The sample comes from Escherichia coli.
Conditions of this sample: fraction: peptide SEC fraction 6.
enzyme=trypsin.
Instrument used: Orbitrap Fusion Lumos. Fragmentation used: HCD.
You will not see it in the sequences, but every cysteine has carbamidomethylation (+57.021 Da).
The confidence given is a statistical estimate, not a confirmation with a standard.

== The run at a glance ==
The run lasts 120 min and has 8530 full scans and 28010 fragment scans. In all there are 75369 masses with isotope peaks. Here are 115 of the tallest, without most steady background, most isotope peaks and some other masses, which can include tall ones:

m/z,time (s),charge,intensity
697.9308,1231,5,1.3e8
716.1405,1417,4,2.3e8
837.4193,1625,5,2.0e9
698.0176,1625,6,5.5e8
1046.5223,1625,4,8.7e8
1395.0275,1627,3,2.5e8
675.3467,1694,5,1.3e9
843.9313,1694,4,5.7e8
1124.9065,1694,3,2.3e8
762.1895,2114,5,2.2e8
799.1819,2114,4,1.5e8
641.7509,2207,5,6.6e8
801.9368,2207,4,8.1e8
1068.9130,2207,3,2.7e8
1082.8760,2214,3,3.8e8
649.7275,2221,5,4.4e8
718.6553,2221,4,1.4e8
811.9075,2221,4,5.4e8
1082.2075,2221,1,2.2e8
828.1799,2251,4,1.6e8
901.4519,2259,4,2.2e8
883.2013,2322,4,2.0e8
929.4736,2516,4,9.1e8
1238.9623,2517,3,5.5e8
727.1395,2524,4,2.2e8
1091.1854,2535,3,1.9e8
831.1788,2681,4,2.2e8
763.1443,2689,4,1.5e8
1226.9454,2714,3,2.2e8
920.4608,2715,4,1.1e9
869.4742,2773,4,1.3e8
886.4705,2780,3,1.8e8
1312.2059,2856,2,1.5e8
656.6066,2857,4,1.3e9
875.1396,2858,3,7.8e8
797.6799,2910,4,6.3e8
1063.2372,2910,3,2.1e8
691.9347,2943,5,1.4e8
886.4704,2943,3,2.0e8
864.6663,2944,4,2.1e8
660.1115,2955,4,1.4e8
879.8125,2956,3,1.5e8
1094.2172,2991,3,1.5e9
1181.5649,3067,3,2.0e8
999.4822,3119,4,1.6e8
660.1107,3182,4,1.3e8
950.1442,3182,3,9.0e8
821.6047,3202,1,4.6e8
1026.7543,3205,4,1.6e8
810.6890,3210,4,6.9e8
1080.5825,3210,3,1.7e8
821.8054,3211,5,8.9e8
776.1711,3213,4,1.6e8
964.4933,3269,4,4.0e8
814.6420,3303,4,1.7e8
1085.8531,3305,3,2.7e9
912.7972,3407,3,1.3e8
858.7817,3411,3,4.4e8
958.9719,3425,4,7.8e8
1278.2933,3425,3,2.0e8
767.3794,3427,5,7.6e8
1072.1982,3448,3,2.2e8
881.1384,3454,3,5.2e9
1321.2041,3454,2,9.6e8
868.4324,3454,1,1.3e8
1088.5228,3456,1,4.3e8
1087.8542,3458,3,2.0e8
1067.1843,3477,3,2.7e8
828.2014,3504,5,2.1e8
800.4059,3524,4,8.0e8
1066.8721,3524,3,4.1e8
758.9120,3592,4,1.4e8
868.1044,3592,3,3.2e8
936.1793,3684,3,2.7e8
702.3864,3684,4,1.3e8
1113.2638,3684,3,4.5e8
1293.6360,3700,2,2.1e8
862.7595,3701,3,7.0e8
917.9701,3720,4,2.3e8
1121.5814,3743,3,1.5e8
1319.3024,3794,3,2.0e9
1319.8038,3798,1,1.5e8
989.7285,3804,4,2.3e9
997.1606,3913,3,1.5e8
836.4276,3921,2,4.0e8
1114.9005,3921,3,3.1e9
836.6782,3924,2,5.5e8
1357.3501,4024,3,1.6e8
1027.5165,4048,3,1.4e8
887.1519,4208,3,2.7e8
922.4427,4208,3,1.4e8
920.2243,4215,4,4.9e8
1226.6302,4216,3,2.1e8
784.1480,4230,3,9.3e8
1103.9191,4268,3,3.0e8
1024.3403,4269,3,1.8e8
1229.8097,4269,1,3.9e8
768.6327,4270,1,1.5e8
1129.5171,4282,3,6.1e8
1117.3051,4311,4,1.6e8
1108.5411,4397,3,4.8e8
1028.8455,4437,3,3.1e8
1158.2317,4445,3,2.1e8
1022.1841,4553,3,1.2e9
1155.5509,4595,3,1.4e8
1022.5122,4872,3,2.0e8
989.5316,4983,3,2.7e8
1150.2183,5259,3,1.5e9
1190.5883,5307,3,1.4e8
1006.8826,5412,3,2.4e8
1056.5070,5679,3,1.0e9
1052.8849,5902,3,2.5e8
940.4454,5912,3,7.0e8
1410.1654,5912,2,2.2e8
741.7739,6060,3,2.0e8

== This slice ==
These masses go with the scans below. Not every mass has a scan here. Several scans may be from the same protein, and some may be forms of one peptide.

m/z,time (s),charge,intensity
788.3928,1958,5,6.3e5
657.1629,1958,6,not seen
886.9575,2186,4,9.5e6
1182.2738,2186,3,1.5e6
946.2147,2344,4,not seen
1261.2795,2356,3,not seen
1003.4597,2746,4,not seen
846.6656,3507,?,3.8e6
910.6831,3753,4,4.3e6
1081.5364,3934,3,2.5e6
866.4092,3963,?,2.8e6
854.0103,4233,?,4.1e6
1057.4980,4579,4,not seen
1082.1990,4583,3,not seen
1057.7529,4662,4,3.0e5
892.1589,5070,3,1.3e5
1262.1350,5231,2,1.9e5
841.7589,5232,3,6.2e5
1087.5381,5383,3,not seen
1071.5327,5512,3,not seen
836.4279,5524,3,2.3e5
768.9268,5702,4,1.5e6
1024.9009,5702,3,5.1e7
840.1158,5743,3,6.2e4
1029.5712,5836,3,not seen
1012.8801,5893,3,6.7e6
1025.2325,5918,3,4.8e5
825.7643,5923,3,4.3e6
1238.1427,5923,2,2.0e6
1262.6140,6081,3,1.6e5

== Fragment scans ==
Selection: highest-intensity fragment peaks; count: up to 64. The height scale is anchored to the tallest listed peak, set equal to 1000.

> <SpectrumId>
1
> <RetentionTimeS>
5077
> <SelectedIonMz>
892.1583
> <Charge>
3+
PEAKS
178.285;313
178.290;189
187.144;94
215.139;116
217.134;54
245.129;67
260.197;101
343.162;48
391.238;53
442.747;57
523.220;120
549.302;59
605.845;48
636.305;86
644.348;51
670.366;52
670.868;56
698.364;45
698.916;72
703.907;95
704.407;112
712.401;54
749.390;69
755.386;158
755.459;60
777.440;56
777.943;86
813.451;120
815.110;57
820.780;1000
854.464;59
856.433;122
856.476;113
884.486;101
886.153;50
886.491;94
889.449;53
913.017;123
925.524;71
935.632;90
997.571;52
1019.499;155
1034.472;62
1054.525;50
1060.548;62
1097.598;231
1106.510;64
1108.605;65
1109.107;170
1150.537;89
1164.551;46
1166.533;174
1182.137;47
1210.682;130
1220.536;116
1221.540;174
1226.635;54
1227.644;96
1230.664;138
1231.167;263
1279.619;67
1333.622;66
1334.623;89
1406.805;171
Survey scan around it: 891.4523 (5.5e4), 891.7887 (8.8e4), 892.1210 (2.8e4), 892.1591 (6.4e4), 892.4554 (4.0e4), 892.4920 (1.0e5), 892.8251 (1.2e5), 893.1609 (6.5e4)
Ranked matches:
#1 LTPFYDIISAFPVLGGTGIHISDLK | 90%
Source protein: Serine/threonine-protein kinase toxin HipA (hipA, P23874)
Fragment ions: a2 = 187.144; b2 = 215.139; y2 = 260.197; int PFYD = 523.220; y11(2+) = 549.302; y12(2+) = 605.845; int PFYDI = 636.305; y14(2+) = 703.907; y14(2+) 13C = 704.407; y6 = 712.401; int PFYDII = 749.390; y15(2+) = 777.440; y15(2+) 13C = 777.943; y23(3+) = 820.780; y24(3+) = 854.464; y17(2+) = 856.476; precursor-H2O(3+) = 886.153; precursor-H2O(3+) 13C = 886.491; y18(2+) = 913.017; y11 = 1097.598; y21(2+) = 1108.605; y22(2+) = 1182.137; y12 = 1210.682; y23(2+) = 1230.664; y23(2+) 13C = 1231.167; y14 = 1406.805

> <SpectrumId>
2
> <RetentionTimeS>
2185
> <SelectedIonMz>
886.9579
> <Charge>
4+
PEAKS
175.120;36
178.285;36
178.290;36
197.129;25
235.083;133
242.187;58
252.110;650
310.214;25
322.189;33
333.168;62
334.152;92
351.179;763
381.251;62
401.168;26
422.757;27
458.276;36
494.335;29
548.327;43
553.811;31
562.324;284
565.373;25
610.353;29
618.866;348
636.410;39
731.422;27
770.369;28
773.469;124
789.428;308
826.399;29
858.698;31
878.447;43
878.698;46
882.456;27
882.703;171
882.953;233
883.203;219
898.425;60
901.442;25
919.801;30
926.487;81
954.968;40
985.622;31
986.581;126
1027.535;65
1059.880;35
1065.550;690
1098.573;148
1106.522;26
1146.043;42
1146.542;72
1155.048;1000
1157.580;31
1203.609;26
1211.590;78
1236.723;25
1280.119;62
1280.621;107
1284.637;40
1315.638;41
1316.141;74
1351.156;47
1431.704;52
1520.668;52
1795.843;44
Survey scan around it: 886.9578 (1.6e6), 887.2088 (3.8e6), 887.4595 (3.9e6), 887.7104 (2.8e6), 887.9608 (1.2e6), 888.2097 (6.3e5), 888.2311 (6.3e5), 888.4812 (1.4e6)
Ranked matches:
#1 NHVPVLAIAAHIPSSEIGSGYFQETHPQELFR | 99%
Source protein: Pyruvate dehydrogenase [ubiquinone] (poxB, P07003)
Fragment ions: y1 = 175.120; int VP = 197.129; b2-NH3 = 235.083; b2 = 252.110; int PVL = 310.214; y2 = 322.189; b3-H2O = 333.168; b3-NH3 = 334.152; b3 = 351.179; int PVLA = 381.251; int PSSE = 401.168; b8(2+) = 422.757; b9(2+) = 458.276; int PVLAI = 494.335; b11-NH3(2+) = 553.811; b11(2+) = 562.324; int PVLAIA = 565.373; b12-NH3(2+) = 610.353; b12(2+) = 618.866; b7 = 731.422; y20(3+) = 770.369; y6 = 789.428; y13(2+) = 826.399; precursor-H2O(4+) = 882.456; precursor-NH3(4+) = 882.703; precursor-NH3(4+) 13C = 882.953; precursor-NH3(4+) 13C2 = 883.203; y15(2+) = 898.425; y7 = 926.487; y16(2+) = 954.968; b10 = 986.581; y8 = 1027.535; y29(3+) = 1065.550; y30(3+) = 1098.573; y19(2+) = 1106.522; y20-H2O(2+) = 1146.043; y20-NH3(2+) = 1146.542; y20(2+) = 1155.048; y21(2+) = 1211.590; b12 = 1236.723; y22(2+) = 1280.119; y22(2+) 13C = 1280.621; y10 = 1284.637; y23(2+) = 1315.638; y23(2+) 13C = 1316.141; y24(2+) = 1351.156; y11 = 1431.704; y15 = 1795.843

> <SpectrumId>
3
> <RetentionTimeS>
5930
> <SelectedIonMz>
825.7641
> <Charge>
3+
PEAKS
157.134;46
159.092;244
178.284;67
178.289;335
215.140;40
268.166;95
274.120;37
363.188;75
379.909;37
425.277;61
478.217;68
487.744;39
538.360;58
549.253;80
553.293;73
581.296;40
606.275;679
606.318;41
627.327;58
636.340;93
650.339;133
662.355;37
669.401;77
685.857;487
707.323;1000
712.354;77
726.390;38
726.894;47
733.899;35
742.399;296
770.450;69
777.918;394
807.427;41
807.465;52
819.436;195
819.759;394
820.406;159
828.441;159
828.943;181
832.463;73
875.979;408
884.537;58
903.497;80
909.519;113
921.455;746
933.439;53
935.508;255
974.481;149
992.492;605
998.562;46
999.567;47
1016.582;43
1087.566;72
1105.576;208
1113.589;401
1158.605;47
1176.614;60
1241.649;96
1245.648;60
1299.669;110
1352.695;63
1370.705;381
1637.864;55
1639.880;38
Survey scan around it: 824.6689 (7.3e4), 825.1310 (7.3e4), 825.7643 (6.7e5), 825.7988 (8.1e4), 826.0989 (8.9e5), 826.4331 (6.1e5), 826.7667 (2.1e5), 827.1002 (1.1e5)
Ranked matches:
#1 LPLTLMTLDDWALATITGADSEK | 98%
Source protein: tRNA-modifying protein YgfZ (ygfZ, P0ADE8)
Fragment ions: W immonium = 159.092; int LT = 215.140; y3 = 363.188; b4 = 425.277; y4 = 478.217; y10-H2O(2+) = 487.744; b5 = 538.360; y5 = 549.253; y11(2+) = 553.293; y6 = 606.275; b6 = 669.401; y7 = 707.323; b7 = 770.450; precursor-H2O(3+) = 819.759; y8 = 820.406; y9 = 921.455; y10-H2O = 974.481; y10 = 992.492; b9 = 998.562; b9 13C = 999.567; y11-H2O = 1087.566; y11 = 1105.576; b10 = 1113.589; y12-H2O = 1158.605; y12 = 1176.614; b11 = 1299.669; b12-H2O = 1352.695; b12 = 1370.705; b15-H2O = 1637.864

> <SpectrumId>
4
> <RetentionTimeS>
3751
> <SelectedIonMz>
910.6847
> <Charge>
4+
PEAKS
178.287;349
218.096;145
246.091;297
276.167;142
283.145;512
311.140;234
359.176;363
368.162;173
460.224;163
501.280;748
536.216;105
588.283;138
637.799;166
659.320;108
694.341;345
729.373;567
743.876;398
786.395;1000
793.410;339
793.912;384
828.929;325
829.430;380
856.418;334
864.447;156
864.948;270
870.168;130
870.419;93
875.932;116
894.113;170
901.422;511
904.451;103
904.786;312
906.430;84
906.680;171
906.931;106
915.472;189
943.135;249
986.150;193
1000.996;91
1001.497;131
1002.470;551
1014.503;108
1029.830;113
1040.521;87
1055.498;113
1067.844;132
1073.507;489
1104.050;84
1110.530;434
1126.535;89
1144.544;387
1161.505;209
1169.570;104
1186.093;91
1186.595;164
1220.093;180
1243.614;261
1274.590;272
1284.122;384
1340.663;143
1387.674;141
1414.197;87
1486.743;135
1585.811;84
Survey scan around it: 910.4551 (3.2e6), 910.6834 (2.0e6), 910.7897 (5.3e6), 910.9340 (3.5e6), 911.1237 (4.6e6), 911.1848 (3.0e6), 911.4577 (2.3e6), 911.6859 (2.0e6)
Ranked matches:
#1 YFGANMEFIGATMQQTVHAEQSAISHAWLSGEK | 90%
Source protein: Cytidine deaminase (cdd, P0ABF6)
Fragment ions: a2 = 283.145; b2 = 311.140; b3 = 368.162; b5-NH3 = 536.216; y24(3+) = 856.418; y16(2+) = 875.932; y25(3+) = 894.113; precursor-NH3(4+) = 906.430; precursor-NH3(4+) 13C = 906.680; precursor-NH3(4+) 13C2 = 906.931; y26(3+) = 943.135; y27(3+) = 986.150; y9 = 1014.503; y28(3+) = 1029.830; y29(3+) = 1067.844; y20(2+) = 1104.050; y31(3+) = 1110.530; y21(2+) = 1169.570; y22(2+) = 1220.093; y24(2+) = 1284.122; y25(2+) = 1340.663; y26(2+) = 1414.197

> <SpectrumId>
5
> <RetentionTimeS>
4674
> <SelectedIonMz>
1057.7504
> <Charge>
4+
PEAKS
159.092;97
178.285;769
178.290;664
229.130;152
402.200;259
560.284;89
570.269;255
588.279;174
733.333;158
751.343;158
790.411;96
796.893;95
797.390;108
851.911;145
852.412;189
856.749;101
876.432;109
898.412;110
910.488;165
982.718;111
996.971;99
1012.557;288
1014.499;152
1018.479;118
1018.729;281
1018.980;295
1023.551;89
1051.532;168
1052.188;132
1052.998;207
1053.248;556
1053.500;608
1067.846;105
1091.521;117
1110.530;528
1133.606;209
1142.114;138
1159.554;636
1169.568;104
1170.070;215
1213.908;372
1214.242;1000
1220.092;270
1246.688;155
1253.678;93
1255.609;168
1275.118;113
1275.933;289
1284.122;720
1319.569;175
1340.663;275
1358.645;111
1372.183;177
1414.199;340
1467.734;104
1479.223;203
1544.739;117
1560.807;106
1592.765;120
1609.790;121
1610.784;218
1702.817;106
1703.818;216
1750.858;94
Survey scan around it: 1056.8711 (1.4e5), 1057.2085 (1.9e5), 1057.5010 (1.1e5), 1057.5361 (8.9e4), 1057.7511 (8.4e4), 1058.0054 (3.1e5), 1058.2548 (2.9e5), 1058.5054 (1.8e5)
Ranked matches:
#1 GVSGTWYFGANMEFIGATMQQTVHAEQSAISHAWLSGEK as its M+1 isotope | 65%
#2 GVSGTWYFGAN(deam)MEFIGATMQQTVHAEQSAISHAWLSGEK | 20%
Either deamidation, or the instrument picked a heavier isotope.
Source protein: Cytidine deaminase (cdd, P0ABF6)
Fragment ions, assuming the first: W immonium = 159.092; b5 = 402.200; a6 = 560.284; b6-H2O = 570.269; b6 = 588.279; b7-H2O = 733.333; b7 = 751.343; y7 = 790.411; b8 = 898.412; y9 = 1014.499; y37(4+) = 1018.479; y37(4+) 13C = 1018.729; y37(4+) 13C2 = 1018.980; precursor-H2O(4+) = 1052.998; precursor-NH3(4+) = 1053.248; precursor-NH3(4+) 13C = 1053.500; y29(3+) = 1067.846; y30(3+) = 1091.521; y31(3+) = 1110.530; y32(3+) = 1159.554; y21(2+) = 1169.568; y21(2+) 13C = 1170.070; y33(3+) = 1213.908; y33(3+) 13C = 1214.242; y22(2+) = 1220.092; y23(2+) = 1255.609; y24-H2O(2+) = 1275.118; y34(3+) = 1275.933; y24(2+) = 1284.122; y25(2+) = 1340.663; y26(2+) = 1414.199; y16 = 1750.858

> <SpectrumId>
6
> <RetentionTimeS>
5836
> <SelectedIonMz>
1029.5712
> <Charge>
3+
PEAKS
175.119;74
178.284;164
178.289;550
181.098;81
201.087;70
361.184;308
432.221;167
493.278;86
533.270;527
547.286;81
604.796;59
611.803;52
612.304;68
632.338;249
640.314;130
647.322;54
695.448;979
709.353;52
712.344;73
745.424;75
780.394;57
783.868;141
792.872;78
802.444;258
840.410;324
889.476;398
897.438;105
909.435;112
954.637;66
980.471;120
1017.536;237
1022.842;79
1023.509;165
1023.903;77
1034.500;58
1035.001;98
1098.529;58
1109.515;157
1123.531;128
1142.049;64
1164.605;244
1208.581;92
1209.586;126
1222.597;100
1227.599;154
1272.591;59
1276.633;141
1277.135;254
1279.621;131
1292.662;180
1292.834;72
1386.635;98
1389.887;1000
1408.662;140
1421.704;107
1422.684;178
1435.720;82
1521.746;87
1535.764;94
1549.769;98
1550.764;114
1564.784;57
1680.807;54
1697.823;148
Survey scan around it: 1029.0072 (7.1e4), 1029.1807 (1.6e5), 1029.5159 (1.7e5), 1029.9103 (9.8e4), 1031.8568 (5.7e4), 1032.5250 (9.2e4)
Ranked matches:
#1 IFSGSYAE(me)NAAFNPTLPPLQGALILLNLK | 30%
Source protein: Cytidine deaminase (cdd, P0ABF6), if the peptide is right
Fragment ions: int PPLQG = 493.278; y13(2+) = 695.448; y9 = 954.637; precursor-NH3(3+) = 1023.903; b12 = 1272.591; y12 = 1292.834; b13 = 1386.635; y13 = 1389.887; b16-NH3 = 1680.807; b16 = 1697.823

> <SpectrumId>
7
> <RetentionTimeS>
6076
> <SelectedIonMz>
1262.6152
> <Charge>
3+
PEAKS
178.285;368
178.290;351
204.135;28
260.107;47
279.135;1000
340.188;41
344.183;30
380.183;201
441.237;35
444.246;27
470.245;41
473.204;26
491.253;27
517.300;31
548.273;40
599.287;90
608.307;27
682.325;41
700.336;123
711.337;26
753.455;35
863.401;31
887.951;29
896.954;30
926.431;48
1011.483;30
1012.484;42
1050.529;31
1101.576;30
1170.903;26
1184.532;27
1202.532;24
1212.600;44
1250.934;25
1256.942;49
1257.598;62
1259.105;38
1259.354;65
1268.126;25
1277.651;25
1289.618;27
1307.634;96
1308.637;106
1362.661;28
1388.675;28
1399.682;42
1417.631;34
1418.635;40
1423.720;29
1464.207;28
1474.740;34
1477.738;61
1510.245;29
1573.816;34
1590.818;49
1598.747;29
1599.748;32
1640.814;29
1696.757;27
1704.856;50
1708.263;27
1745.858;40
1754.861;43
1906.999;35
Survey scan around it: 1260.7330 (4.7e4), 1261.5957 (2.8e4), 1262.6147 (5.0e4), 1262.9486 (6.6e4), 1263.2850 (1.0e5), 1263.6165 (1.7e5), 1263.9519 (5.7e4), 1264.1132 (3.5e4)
Ranked matches: not identified

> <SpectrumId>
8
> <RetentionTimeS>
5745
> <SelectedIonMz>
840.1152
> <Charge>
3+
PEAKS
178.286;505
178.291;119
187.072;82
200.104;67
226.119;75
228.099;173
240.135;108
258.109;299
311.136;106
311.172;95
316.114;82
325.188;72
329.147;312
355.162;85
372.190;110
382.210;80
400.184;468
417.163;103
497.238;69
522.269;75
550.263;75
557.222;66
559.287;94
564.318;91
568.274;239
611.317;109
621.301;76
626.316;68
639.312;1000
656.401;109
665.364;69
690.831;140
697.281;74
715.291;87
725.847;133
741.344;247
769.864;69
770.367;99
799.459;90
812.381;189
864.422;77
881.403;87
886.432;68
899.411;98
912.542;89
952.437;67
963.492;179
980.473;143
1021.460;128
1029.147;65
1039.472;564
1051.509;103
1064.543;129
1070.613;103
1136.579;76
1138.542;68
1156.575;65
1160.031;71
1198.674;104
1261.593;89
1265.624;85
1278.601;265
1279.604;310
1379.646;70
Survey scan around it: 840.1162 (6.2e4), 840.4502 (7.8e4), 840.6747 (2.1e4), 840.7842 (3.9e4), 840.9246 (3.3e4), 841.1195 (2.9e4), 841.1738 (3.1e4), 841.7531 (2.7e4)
Ranked matches:
#1 FQTAFAQLADNLQSALE(me)PILADK | 40%
Source protein: Cytidine deaminase (cdd, P0ABF6), if the peptide is right
Fragment ions: y6 = 656.401; y7 = 799.459; y8 = 912.542; y10 = 1070.613; y11 = 1198.674

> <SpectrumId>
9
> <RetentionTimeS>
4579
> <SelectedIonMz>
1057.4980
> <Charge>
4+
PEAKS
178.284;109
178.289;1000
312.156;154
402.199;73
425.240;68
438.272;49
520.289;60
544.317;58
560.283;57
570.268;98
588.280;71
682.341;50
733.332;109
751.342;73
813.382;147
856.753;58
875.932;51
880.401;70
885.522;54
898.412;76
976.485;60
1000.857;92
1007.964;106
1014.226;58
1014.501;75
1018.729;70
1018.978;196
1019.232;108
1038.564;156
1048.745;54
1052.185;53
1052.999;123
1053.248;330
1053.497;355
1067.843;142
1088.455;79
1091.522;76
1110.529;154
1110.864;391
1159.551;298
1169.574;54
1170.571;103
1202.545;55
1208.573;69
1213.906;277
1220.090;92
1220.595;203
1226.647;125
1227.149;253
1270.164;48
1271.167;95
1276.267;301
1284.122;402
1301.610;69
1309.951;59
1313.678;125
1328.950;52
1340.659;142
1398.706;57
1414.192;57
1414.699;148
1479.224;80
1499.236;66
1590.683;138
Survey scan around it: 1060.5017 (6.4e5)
Against scan 4, the neutral mass is about 587.25 Da heavier. Shared peaks include that scan's y16(2+), y21(2+), y22(2+), y24(2+), y25(2+), y26(2+), y29(3+) and y31(3+). Moved by the same mass: scan 4's b2 to 898.412 (b8 here).
Ranked matches:
#1 GVSGTWYFGANMEFIGATMQQTVHAEQSAISHAWLSGEK | 90%
Source protein: Cytidine deaminase (cdd, P0ABF6)
Fragment ions: b5 = 402.199; a6 = 560.283; b6-H2O = 570.268; b6 = 588.280; b7-H2O = 733.332; b7 = 751.342; y16(2+) = 875.932; b8-H2O = 880.401; b8 = 898.412; y9 = 1014.501; precursor-H2O(4+) = 1052.999; precursor-NH3(4+) = 1053.248; precursor-NH3(4+) 13C = 1053.497; y29(3+) = 1067.843; y30(3+) = 1091.522; y31(3+) = 1110.529; y31(3+) 13C = 1110.864; y32(3+) = 1159.551; y21(2+) = 1169.574; y33(3+) = 1213.906; y22(2+) = 1220.090; y22(2+) 13C = 1220.595; y24(2+) = 1284.122; y25(2+) = 1340.659; y26(2+) = 1414.192; y26(2+) 13C = 1414.699

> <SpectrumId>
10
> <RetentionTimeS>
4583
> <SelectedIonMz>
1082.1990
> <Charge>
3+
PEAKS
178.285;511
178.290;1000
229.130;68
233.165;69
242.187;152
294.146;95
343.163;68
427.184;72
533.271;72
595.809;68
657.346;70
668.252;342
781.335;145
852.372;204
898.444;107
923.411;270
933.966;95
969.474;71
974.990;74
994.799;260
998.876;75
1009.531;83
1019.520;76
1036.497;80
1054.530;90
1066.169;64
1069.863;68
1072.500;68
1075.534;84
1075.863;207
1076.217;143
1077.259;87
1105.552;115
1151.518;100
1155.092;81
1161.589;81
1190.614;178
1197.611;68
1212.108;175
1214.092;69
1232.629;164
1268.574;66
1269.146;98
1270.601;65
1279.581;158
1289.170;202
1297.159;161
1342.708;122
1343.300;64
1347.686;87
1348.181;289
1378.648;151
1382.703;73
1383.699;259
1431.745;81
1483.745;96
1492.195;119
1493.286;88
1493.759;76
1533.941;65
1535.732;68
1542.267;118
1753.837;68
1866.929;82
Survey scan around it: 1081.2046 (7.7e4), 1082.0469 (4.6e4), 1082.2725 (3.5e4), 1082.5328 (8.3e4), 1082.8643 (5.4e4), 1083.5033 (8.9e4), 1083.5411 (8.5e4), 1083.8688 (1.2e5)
Ranked matches:
#1 DDTILVSIM(ox)HVNNEIGVVQDIAAIGEM(ox)CR | 90%
Source protein: Cysteine desulfurase IscS (iscS, P0A6B9)
Fragment ions: int VQD = 343.163; b4-H2O = 427.184; b6 = 657.346; y5 = 668.252; y6 = 781.335; y7 = 852.372; y8 = 923.411; b17(2+) = 933.966; b18-NH3(2+) = 974.990; y9 = 1036.497; y10 = 1151.518; b21(2+) = 1161.589; b23(2+) = 1232.629; y11 = 1279.581; b24(2+) = 1289.170; y12 = 1378.648; b28(2+) = 1535.732; b17 = 1866.929

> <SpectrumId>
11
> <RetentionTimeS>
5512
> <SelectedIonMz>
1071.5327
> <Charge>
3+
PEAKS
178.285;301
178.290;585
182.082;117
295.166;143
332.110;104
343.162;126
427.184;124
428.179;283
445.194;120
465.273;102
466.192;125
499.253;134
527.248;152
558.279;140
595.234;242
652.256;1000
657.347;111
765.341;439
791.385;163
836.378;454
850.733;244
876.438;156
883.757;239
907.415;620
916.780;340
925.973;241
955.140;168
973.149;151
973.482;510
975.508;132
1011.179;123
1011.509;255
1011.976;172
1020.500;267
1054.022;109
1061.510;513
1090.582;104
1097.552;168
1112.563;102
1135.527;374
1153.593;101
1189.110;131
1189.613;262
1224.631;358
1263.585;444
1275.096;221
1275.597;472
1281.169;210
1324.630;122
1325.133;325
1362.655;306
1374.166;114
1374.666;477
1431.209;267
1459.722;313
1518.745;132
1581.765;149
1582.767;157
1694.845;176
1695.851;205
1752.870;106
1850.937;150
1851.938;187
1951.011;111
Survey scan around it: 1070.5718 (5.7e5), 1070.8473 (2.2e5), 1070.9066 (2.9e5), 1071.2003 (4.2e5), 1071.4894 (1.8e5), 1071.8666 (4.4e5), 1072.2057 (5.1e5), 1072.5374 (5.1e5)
Ranked matches:
#1 DDTILVSIMHVNNEIGVVQDIAAIGEMCR | 99%
Source protein: Cysteine desulfurase IscS (iscS, P0A6B9)
Fragment ions: b3 = 332.110; int VQD = 343.162; b4-H2O = 427.184; b4 = 445.194; y3 = 466.192; b5 = 558.279; y4 = 595.234; y5 = 652.256; b6 = 657.347; y6 = 765.341; b14(2+) = 791.385; y7 = 836.378; b16(2+) = 876.438; y8 = 907.415; b17(2+) = 925.973; b18(2+) = 975.508; y9 = 1020.500; y10 = 1135.527; b21(2+) = 1153.593; b22(2+) = 1189.110; b22(2+) 13C = 1189.613; b11 = 1224.631; y11 = 1263.585; b24(2+) = 1281.169; y12 = 1362.655; b27-NH3(2+) = 1431.209; y14 = 1518.745; b14 = 1581.765; b14 13C = 1582.767; b15 = 1694.845; b15 13C = 1695.851; b17 = 1850.937; b17 13C = 1851.938

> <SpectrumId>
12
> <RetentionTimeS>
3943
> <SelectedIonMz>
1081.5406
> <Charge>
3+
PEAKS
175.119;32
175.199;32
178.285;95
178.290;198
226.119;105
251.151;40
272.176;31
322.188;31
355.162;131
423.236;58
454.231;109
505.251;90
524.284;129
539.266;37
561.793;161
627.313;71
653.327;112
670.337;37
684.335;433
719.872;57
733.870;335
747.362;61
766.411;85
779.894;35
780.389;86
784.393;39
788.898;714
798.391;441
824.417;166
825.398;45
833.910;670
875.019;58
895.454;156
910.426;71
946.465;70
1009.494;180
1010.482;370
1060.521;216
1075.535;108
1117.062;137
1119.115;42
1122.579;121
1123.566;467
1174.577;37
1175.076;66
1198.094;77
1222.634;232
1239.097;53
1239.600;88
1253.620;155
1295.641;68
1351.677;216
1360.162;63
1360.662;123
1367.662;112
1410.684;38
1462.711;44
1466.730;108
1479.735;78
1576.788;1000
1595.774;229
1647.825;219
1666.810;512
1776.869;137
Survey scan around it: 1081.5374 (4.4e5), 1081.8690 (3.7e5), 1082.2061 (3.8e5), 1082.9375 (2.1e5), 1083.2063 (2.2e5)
Ranked matches: none found

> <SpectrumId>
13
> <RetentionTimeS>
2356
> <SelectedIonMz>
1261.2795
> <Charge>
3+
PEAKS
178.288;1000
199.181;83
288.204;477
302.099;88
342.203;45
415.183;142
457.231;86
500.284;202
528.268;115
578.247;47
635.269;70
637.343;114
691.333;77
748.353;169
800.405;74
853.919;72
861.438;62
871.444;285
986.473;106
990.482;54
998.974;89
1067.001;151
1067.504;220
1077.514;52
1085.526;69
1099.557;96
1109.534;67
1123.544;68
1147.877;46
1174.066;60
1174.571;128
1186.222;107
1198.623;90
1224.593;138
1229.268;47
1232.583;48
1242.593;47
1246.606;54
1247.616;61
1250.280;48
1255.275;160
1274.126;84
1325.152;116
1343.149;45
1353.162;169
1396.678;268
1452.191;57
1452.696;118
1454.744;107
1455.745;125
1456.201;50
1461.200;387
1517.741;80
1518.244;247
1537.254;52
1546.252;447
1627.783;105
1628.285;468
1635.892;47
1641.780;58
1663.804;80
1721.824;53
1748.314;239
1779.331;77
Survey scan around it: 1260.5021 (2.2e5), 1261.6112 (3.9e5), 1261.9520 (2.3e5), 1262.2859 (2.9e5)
Ranked matches:
#1 LLDDAYGIESGTVTTIHSAMHDQQVIDAYHPDLR | 99%
Source protein: D-erythrose-4-phosphate dehydrogenase (epd, P0A9B8)
Fragment ions: a2 = 199.181; y2 = 288.204; int DDA = 302.099; b3 = 342.203; int LDDA = 415.183; b4 = 457.231; y4 = 500.284; b5 = 528.268; y5 = 637.343; b6 = 691.333; b7 = 748.353; y6 = 800.405; y14(2+) = 853.919; b8 = 861.438; y7 = 871.444; y8 = 986.473; b9 = 990.482; y18(2+) = 1067.001; y18(2+) 13C = 1067.504; b10 = 1077.514; y9 = 1099.557; y19(2+) = 1123.544; y20(2+) = 1174.066; y20(2+) 13C = 1174.571; y10 = 1198.623; y21(2+) = 1224.593; precursor-H2O(3+) = 1255.275; y22(2+) = 1274.126; y24(2+) = 1353.162; y25(2+) = 1396.678; y26-H2O(2+) = 1452.191; y26-NH3(2+) = 1452.696; y12 = 1454.744; y12 13C = 1455.745; b27(2+) = 1456.201; y26(2+) = 1461.200; y27(2+) = 1517.741; y27(2+) 13C = 1518.244; y28-H2O(2+) = 1537.254; y28(2+) = 1546.252; y29(2+) = 1627.783; b30(2+) = 1641.780

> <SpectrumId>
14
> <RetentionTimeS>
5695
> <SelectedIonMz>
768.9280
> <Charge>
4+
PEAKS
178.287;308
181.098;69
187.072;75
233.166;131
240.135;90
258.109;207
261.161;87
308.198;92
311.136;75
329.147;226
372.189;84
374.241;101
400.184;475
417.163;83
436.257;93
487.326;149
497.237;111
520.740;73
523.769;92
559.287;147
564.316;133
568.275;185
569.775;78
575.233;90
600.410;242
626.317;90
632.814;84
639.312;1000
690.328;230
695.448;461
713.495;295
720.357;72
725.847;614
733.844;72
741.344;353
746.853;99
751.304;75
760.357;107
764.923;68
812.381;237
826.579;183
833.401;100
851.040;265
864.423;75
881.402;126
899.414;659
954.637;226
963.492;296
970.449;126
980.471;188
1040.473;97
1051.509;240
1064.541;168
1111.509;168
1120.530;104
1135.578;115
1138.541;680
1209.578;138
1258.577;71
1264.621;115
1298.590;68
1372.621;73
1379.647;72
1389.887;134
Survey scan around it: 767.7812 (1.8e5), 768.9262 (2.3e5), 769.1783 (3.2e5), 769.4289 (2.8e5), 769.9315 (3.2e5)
Ranked matches:
#1 IFSGSYAENAAFNPTLPPLQGALILLNLK | 90%
Source protein: Cytidine deaminase (cdd, P0ABF6)
Fragment ions: a2 = 233.166; b2 = 261.161; int LPP = 308.198; y3 = 374.241; int PPLQ = 436.257; y4 = 487.326; int PPLQGA = 564.316; y5 = 600.410; y13(2+) = 695.448; y6 = 713.495; y7 = 826.579; y16(2+) = 851.040; y9 = 954.637; b10 = 1040.473; b11 = 1111.509; b12 = 1258.577; b13 = 1372.621; y13 = 1389.887

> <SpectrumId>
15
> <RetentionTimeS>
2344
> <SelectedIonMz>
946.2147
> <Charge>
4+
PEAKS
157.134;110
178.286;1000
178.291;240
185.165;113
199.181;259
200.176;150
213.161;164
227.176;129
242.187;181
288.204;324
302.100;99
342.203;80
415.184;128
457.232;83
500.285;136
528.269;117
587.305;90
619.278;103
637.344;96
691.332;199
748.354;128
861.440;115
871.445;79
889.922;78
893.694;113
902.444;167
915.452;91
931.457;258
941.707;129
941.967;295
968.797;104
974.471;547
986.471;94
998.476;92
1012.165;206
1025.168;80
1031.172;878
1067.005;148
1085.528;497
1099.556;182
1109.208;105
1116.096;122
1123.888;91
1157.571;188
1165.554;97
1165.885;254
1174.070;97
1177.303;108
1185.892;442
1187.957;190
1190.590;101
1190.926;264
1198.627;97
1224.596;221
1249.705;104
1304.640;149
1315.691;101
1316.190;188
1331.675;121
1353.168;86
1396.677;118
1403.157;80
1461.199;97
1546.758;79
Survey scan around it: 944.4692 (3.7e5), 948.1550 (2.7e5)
The same neutral mass as scan 13, in a different charge state and at about the same time. Shared peaks include scan 13's y9, y10, y18(2+), y20(2+), y21(2+), y24(2+), y25(2+) and y26(2+).
Ranked matches:
#1 LLDDAYGIESGTVTTIHSAMHDQQVIDAYHPDLR | 99%
Source protein: D-erythrose-4-phosphate dehydrogenase (epd, P0A9B8)
Fragment ions: int VI-CO = 185.165; a2 = 199.181; int VI = 213.161; b2 = 227.176; y2 = 288.204; int DDA = 302.100; b3 = 342.203; int LDDA = 415.184; b4 = 457.232; y4 = 500.285; b5 = 528.269; y5 = 637.344; b6 = 691.332; b7 = 748.354; b8 = 861.440; y7 = 871.445; y24(3+) = 902.444; y25(3+) = 931.457; precursor-H2O(4+) = 941.707; y26(3+) = 974.471; y8 = 986.471; y17(2+) = 998.476; y27(3+) = 1012.165; y28(3+) = 1031.172; y18(2+) = 1067.005; y29(3+) = 1085.528; y9 = 1099.556; y30(3+) = 1109.208; b32(3+) = 1165.554; b32(3+) 13C = 1165.885; y20(2+) = 1174.070; y32(3+) = 1185.892; y10 = 1198.627; y21(2+) = 1224.596; y24(2+) = 1353.168; y25(2+) = 1396.677; y26(2+) = 1461.199

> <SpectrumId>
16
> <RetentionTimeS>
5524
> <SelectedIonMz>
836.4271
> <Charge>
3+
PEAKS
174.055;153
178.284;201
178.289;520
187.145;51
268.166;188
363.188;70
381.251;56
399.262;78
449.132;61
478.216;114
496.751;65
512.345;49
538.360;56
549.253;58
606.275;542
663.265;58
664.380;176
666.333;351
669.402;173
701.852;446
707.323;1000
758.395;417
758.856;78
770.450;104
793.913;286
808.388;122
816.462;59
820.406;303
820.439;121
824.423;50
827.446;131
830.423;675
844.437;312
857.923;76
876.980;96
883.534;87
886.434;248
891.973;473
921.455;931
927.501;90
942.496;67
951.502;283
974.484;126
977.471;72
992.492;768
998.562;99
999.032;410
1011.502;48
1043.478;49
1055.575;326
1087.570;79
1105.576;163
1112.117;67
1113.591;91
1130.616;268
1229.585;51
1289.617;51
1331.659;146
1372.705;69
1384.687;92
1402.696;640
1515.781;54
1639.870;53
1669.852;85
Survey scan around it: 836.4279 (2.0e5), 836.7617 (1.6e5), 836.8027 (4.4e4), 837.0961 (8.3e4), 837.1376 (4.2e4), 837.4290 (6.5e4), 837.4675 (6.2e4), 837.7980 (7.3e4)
Relative to scan 3, the neutral mass is about 31.99 Da heavier. The peaks in common include that scan's y4, y5, y6, y7, y8, y9, y10 and y11. Moved by the same mass: scan 3's b11 to 1331.659, b12 to 1402.696.
Ranked matches:
#1 LPLTLM(ox)TLDDW(ox)ALATITGADSEK | 65%
Source protein: tRNA-modifying protein YgfZ (ygfZ, P0ADE8), if the peptide is right
Fragment ions: y3 = 363.188; int LATI = 399.262; y4 = 478.216; y10(2+) = 496.751; b5 = 538.360; y5 = 549.253; y6 = 606.275; y7 = 707.323; y8 = 820.406; precursor-H2O(3+) = 830.423; y9 = 921.455; y10-H2O = 974.484; y10 = 992.492; y11-H2O = 1087.570; y11 = 1105.576; b11 = 1331.659; b12-H2O = 1384.687; b12 = 1402.696; b13 = 1515.781; b15-H2O = 1669.852

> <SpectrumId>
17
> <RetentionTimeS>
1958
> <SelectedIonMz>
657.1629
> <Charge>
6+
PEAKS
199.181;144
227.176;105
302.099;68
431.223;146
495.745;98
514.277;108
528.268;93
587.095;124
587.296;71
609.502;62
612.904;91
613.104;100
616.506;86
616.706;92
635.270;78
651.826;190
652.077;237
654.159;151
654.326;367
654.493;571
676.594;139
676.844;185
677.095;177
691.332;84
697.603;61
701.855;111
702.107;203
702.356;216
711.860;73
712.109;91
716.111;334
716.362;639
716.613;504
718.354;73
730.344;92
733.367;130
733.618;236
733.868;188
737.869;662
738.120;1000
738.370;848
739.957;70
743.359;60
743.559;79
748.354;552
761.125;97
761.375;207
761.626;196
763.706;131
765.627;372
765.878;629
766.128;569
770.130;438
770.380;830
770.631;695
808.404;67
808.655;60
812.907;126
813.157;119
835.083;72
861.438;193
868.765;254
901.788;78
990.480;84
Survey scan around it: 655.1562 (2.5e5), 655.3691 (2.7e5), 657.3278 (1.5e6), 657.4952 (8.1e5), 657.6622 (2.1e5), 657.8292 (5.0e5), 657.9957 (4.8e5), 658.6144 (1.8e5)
Compared with scan 15, the neutral mass is about 156.10 Da heavier. Recurring here: that scan's b2, b5, b6, b7 and b8.
Ranked matches:
#1 LLDDAYGIESGTVTTIHSAMHDQQVIDAYHPDLRR | 90%
Source protein: D-erythrose-4-phosphate dehydrogenase (epd, P0A9B8)
Fragment ions: a2 = 199.181; b2 = 227.176; int DDA = 302.099; y8(2+) = 514.277; b5 = 528.268; precursor-H2O(6+) = 654.159; precursor-NH3(6+) = 654.326; precursor-NH3(6+) 13C = 654.493; b6 = 691.332; b7-H2O = 730.344; b7 = 748.354; y19(3+) = 763.706; y21(3+) = 835.083; b8 = 861.438; y22(3+) = 868.765; y23(3+) = 901.788; b9 = 990.480

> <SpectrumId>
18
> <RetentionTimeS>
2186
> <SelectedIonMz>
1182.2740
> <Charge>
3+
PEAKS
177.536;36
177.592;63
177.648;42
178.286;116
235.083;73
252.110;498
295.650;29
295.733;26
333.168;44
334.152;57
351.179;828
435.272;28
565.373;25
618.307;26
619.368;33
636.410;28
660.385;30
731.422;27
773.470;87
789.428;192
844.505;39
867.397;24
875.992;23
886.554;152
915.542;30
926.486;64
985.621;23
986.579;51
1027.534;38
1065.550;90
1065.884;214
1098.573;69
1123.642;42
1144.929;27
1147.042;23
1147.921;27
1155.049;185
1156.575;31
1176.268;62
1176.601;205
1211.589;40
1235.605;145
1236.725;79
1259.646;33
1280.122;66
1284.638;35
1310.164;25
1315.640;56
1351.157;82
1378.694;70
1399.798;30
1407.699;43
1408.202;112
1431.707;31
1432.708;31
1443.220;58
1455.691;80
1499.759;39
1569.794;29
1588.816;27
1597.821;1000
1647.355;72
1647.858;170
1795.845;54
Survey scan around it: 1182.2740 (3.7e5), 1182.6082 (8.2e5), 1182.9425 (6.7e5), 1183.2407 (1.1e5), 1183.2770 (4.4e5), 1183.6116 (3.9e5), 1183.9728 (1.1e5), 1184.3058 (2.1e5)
Same neutral mass as scan 2, at another charge and at about the same time. The peaks in common include scan 2's y15, y20(2+), y21(2+), y22(2+), y23(2+), y24(2+), y29(3+) and y30(3+).
Ranked matches:
#1 NHVPVLAIAAHIPSSEIGSGYFQETHPQELFR | 99%
Source protein: Pyruvate dehydrogenase [ubiquinone] (poxB, P07003)
Fragment ions: b2-NH3 = 235.083; b2 = 252.110; b3-H2O = 333.168; b3-NH3 = 334.152; b3 = 351.179; y3 = 435.272; int PVLAIA = 565.373; b6 = 660.385; b7 = 731.422; y6 = 789.428; b8 = 844.505; b9 = 915.542; y7 = 926.486; b10 = 986.579; y8 = 1027.534; y29(3+) = 1065.550; y29(3+) 13C = 1065.884; y30(3+) = 1098.573; b11 = 1123.642; y20(2+) = 1155.049; y9 = 1156.575; precursor-H2O(3+) = 1176.268; precursor-NH3(3+) = 1176.601; y21(2+) = 1211.589; b12 = 1236.725; b24(2+) = 1259.646; y22(2+) = 1280.122; y10 = 1284.638; b25(2+) = 1310.164; y23(2+) = 1315.640; y24(2+) = 1351.157; b26(2+) = 1378.694; y25(2+) = 1407.699; y25(2+) 13C = 1408.202; y11 = 1431.707; y11 13C = 1432.708; y26(2+) = 1443.220; y27(2+) = 1499.759; y29-H2O(2+) = 1588.816; y29(2+) = 1597.821; y30(2+) = 1647.355; y30(2+) 13C = 1647.858; y15 = 1795.845

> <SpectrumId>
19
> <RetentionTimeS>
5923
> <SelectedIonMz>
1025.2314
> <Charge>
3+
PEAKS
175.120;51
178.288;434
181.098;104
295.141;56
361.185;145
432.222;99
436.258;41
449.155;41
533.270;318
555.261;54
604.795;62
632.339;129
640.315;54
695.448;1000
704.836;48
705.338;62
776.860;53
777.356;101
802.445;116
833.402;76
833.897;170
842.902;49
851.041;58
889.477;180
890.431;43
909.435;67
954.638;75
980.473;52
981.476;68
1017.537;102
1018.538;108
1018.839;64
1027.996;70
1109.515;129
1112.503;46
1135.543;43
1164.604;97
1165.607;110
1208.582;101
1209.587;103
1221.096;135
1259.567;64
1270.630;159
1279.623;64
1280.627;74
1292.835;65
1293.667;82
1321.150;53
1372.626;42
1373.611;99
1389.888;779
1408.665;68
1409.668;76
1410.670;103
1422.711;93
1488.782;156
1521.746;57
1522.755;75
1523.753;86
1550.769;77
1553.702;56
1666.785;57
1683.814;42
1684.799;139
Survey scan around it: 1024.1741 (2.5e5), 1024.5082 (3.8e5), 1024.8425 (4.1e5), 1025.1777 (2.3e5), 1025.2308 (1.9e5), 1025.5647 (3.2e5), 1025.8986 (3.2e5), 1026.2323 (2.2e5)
Compared with scan 14, this peptide measures about 0.99 Da heavier. Shared peaks include that scan's y9, y13, y13(2+) and y16(2+). Shifted by that mass: that scan's b11 to 1112.503, b12 to 1259.567, b13 to 1373.611.
Ranked matches:
#1 IFSGSYAEN(deam)AAFNPTLPPLQGALILLNLK | 50%
Source protein: Cytidine deaminase (cdd, P0ABF6), if the peptide is right
Fragment ions: int PPLQ = 436.258; y13(2+) = 695.448; y16(2+) = 851.041; y9 = 954.638; b11 = 1112.503; b12 = 1259.567; y12 = 1292.835; b13 = 1373.611; y13 = 1389.888; b15-H2O = 1553.702; b16-H2O = 1666.785; b16 = 1684.799

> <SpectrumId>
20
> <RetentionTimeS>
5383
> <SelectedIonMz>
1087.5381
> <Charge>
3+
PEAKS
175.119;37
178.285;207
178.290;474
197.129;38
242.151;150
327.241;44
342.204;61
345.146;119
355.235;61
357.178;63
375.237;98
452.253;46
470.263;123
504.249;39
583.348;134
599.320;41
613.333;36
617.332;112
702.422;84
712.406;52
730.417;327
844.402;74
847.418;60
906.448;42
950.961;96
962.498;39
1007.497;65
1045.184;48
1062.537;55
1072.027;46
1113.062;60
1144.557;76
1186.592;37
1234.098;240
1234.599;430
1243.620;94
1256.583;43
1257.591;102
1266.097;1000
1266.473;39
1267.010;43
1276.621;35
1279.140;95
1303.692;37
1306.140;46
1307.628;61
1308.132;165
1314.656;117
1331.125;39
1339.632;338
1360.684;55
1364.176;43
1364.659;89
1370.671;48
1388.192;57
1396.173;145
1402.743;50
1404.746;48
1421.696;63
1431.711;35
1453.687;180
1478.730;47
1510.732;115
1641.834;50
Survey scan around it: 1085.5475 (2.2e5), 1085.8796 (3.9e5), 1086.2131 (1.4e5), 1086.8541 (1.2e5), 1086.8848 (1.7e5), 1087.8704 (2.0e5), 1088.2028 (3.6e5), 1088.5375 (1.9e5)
Ranked matches:
#1 GALLDLFPM(ox)GSELPYRLDFFDDEIDSLR | 90%
Source protein: Transcription-repair-coupling factor (mfd, P30958)
Fragment ions: y1 = 175.119; b3 = 242.151; a4 = 327.241; int LLD = 342.204; b4 = 355.235; y3 = 375.237; b5-H2O = 452.253; b5 = 470.263; b6 = 583.348; a7 = 702.422; b7-H2O = 712.406; b7 = 730.417; y7 = 847.418; y15(2+) = 950.961; y16(2+) = 1007.497; y17(2+) = 1072.027; y21-CH4SO(2+) = 1234.098; y21-CH4SO(2+) 13C = 1234.599; y10 = 1256.583; y21-NH3(2+) = 1257.591; y21(2+) = 1266.097; y22-CH4SO(2+) = 1307.628; y22-CH4SO(2+) 13C = 1308.132; y22-NH3(2+) = 1331.125; y22(2+) = 1339.632; b13 = 1360.684; y23-CH4SO(2+) = 1364.176; y23(2+) = 1396.173; y24-CH4SO(2+) = 1421.696; y24(2+) = 1453.687

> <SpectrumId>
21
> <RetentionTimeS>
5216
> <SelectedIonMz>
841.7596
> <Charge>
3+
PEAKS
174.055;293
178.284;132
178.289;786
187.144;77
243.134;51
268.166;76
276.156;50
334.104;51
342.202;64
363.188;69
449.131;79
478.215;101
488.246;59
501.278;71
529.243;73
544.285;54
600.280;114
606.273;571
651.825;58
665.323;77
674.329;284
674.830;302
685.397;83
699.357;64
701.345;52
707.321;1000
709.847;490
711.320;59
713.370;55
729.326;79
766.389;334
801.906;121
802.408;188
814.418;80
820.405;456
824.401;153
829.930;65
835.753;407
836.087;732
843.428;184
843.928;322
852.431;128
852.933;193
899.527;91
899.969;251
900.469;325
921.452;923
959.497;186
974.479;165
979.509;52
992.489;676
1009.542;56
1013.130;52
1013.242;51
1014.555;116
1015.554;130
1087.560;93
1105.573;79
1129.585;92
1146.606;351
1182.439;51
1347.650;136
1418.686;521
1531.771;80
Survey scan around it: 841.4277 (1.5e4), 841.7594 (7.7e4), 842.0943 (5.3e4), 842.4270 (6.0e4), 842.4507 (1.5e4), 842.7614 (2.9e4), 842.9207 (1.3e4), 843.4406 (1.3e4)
Relative to scan 3, the neutral mass is about 47.99 Da heavier. The peaks in common include that scan's y3, y4, y6, y7, y8, y9, y10 and y11. Shifted by that mass: that scan's b11 to 1347.650, b12 to 1418.686.
Ranked matches:
#1 LPLTLM(ox)TLDDW(diox)ALATITGADSEK | 85%
Source protein: tRNA-modifying protein YgfZ (ygfZ, P0ADE8)
Fragment ions: y2 = 276.156; int DW(diox) = 334.104; y3 = 363.188; int DDW(diox) = 449.131; y4 = 478.215; y11-H2O(2+) = 544.285; y6 = 606.273; b6 = 685.397; y7 = 707.321; y8 = 820.405; precursor-H2O(3+) = 835.753; precursor-NH3(3+) = 836.087; b8 = 899.527; y9 = 921.452; y10-H2O = 974.479; y10 = 992.489; b9 = 1014.555; b9 13C = 1015.554; y11-H2O = 1087.560; y11 = 1105.573; b10 = 1129.585; b11 = 1347.650; b12 = 1418.686; b13 = 1531.771

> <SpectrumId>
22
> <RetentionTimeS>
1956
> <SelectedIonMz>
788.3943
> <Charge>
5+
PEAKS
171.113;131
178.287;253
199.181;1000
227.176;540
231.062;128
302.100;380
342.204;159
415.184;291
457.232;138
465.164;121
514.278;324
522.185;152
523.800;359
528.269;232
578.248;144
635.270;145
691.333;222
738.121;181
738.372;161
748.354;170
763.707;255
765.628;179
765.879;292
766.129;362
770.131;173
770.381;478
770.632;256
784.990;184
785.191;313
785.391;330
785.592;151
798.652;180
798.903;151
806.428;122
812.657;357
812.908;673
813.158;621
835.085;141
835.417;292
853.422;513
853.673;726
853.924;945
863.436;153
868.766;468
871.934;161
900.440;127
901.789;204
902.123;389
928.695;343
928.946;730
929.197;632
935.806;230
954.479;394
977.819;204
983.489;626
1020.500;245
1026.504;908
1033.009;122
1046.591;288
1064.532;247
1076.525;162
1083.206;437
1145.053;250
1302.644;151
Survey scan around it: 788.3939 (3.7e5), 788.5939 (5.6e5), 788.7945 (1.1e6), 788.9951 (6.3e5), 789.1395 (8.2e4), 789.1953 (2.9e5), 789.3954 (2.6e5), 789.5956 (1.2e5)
Same neutral mass as scan 17, at another charge and at about the same time. Shared peaks include that scan's b5, b6, b7, y8(2+), y19(3+), y21(3+), y22(3+) and y23(3+).
Ranked matches:
#1 LLDDAYGIESGTVTTIHSAMHDQQVIDAYHPDLRR | 99%
Source protein: D-erythrose-4-phosphate dehydrogenase (epd, P0A9B8)
Fragment ions: a2 = 199.181; b2 = 227.176; int DDA = 302.100; b3 = 342.204; int LDDA = 415.184; b4 = 457.232; int DDAY = 465.164; y8(2+) = 514.278; b5 = 528.269; b6 = 691.333; b7 = 748.354; y19(3+) = 763.707; precursor-NH3(5+) = 784.990; precursor-NH3(5+) 13C = 785.191; precursor-NH3(5+) 13C2 = 785.391; precursor-NH3(5+) 13C3 = 785.592; y21(3+) = 835.085; y21(3+) 13C = 835.417; y14(2+) = 863.436; y22(3+) = 868.766; y23(3+) = 901.789; y23(3+) 13C = 902.123; y25(3+) = 954.479; y26(3+) = 983.489; y27(3+) = 1026.504; y17(2+) = 1033.009; y18(2+) = 1076.525; y29(3+) = 1083.206; y19(2+) = 1145.053; y22(2+) = 1302.644

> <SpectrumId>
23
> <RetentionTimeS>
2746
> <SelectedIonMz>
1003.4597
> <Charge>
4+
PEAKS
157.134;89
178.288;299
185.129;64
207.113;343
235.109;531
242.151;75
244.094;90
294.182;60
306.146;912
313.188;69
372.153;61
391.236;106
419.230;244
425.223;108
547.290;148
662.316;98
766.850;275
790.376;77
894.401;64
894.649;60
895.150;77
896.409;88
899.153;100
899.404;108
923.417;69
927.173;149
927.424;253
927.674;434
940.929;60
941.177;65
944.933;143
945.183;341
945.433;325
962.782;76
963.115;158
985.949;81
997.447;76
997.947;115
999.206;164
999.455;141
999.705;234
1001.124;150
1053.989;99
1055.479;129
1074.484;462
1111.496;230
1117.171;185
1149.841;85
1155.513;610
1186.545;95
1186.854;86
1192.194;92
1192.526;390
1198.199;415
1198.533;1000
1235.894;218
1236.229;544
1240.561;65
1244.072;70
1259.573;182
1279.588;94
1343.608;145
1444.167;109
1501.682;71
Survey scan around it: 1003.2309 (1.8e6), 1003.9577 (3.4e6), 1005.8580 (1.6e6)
Ranked matches:
#1 AYALQDQGYDTVEANHQLGFAADERDFTLCADMFK | 99%
Source protein: GTP cyclohydrolase-2 (ribA, P0A7I8)
Fragment ions: int AL-CO = 157.134; int AL = 185.129; a2 = 207.113; b2 = 235.109; int LQ = 242.151; int QD = 244.094; y2 = 294.182; b3 = 306.146; int ALQ = 313.188; int QDQ = 372.153; a4 = 391.236; b4 = 419.230; y3 = 425.223; b5 = 547.290; b6 = 662.316; y12(2+) = 766.850; b7 = 790.376; y32(4+) = 927.173; y32(4+) 13C = 927.424; y32(4+) 13C2 = 927.674; y33(4+) = 944.933; y33(4+) 13C = 945.183; y33(4+) 13C2 = 945.433; y25(3+) = 962.782; y25(3+) 13C = 963.115; y17(2+) = 997.447; y17(2+) 13C = 997.947; precursor-NH3(4+) = 999.206; precursor-NH3(4+) 13C = 999.455; precursor-NH3(4+) 13C2 = 999.705; y26(3+) = 1001.124; y18(2+) = 1053.989; y27(3+) = 1055.479; y28(3+) = 1074.484; y29(3+) = 1117.171; y30(3+) = 1155.513; y20(2+) = 1186.545; y31(3+) = 1198.199; y31(3+) 13C = 1198.533; y32(3+) = 1235.894; y32(3+) 13C = 1236.229; y33(3+) = 1259.573; y23(2+) = 1343.608

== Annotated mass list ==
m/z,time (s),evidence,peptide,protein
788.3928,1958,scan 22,LLDDAYGIESGTVTTIHSAMHDQQVIDAYHPDLRR,epd
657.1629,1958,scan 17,LLDDAYGIESGTVTTIHSAMHDQQVIDAYHPDLRR,epd
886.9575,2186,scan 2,NHVPVLAIAAHIPSSEIGSGYFQETHPQELFR,poxB
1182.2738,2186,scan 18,NHVPVLAIAAHIPSSEIGSGYFQETHPQELFR,poxB
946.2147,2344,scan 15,LLDDAYGIESGTVTTIHSAMHDQQVIDAYHPDLR,epd
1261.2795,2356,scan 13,LLDDAYGIESGTVTTIHSAMHDQQVIDAYHPDLR,epd
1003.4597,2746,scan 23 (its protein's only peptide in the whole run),AYALQDQGYDTVEANHQLGFAADERDFTLCADMFK,ribA (rests on one peptide)
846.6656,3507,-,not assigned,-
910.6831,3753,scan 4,YFGANMEFIGATMQQTVHAEQSAISHAWLSGEK,cdd
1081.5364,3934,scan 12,not assigned,-
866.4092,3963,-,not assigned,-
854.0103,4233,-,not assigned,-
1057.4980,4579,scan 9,GVSGTWYFGANMEFIGATMQQTVHAEQSAISHAWLSGEK,cdd
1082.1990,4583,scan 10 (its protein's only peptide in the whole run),DDTILVSIM(ox)HVNNEIGVVQDIAAIGEM(ox)CR,iscS (rests on one peptide)
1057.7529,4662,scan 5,GVSGTWYFGANMEFIGATMQQTVHAEQSAISHAWLSGEK as its M+1 isotope (uncertain),cdd
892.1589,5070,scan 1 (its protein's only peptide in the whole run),LTPFYDIISAFPVLGGTGIHISDLK,hipA (rests on one peptide)
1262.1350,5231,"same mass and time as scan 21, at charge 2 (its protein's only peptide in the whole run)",LPLTLM(ox)TLDDW(diox)ALATITGADSEK,ygfZ (rests on one peptide)
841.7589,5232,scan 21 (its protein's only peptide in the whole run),LPLTLM(ox)TLDDW(diox)ALATITGADSEK,ygfZ (rests on one peptide)
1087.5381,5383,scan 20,GALLDLFPM(ox)GSELPYRLDFFDDEIDSLR,mfd
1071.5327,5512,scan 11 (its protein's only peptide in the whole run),DDTILVSIMHVNNEIGVVQDIAAIGEMCR,iscS (rests on one peptide)
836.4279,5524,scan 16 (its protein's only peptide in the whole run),LPLTLM(ox)TLDDW(ox)ALATITGADSEK (uncertain),"ygfZ, if the peptide is right (rests on one peptide)"
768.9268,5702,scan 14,IFSGSYAENAAFNPTLPPLQGALILLNLK,cdd
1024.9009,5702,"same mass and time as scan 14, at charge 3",IFSGSYAENAAFNPTLPPLQGALILLNLK,cdd
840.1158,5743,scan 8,FQTAFAQLADNLQSALE(me)PILADK (only a guess),"cdd, if the peptide is right"
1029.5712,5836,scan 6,IFSGSYAE(me)NAAFNPTLPPLQGALILLNLK (only a guess),"cdd, if the peptide is right"
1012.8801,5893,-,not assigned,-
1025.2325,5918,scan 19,IFSGSYAEN(deam)AAFNPTLPPLQGALILLNLK (uncertain),"cdd, if the peptide is right"
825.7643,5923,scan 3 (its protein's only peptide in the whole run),LPLTLMTLDDWALATITGADSEK,ygfZ (rests on one peptide)
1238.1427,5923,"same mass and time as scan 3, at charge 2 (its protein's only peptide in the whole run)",LPLTLMTLDDWALATITGADSEK,ygfZ (rests on one peptide)
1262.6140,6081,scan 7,not assigned,-

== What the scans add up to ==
- Scans 4, 5, 9 and 14: 3 peptides of Cytidine deaminase (cdd, P0ABF6). These scans cover residues 79-117 and 222-250 of its 294 residues. Scans 6, 8 and 19 may belong here too.
- Scans 13, 15, 17 and 22: 2 peptides of D-erythrose-4-phosphate dehydrogenase (epd, P0A9B8). These scans cover residues 166-200 of its 339 residues.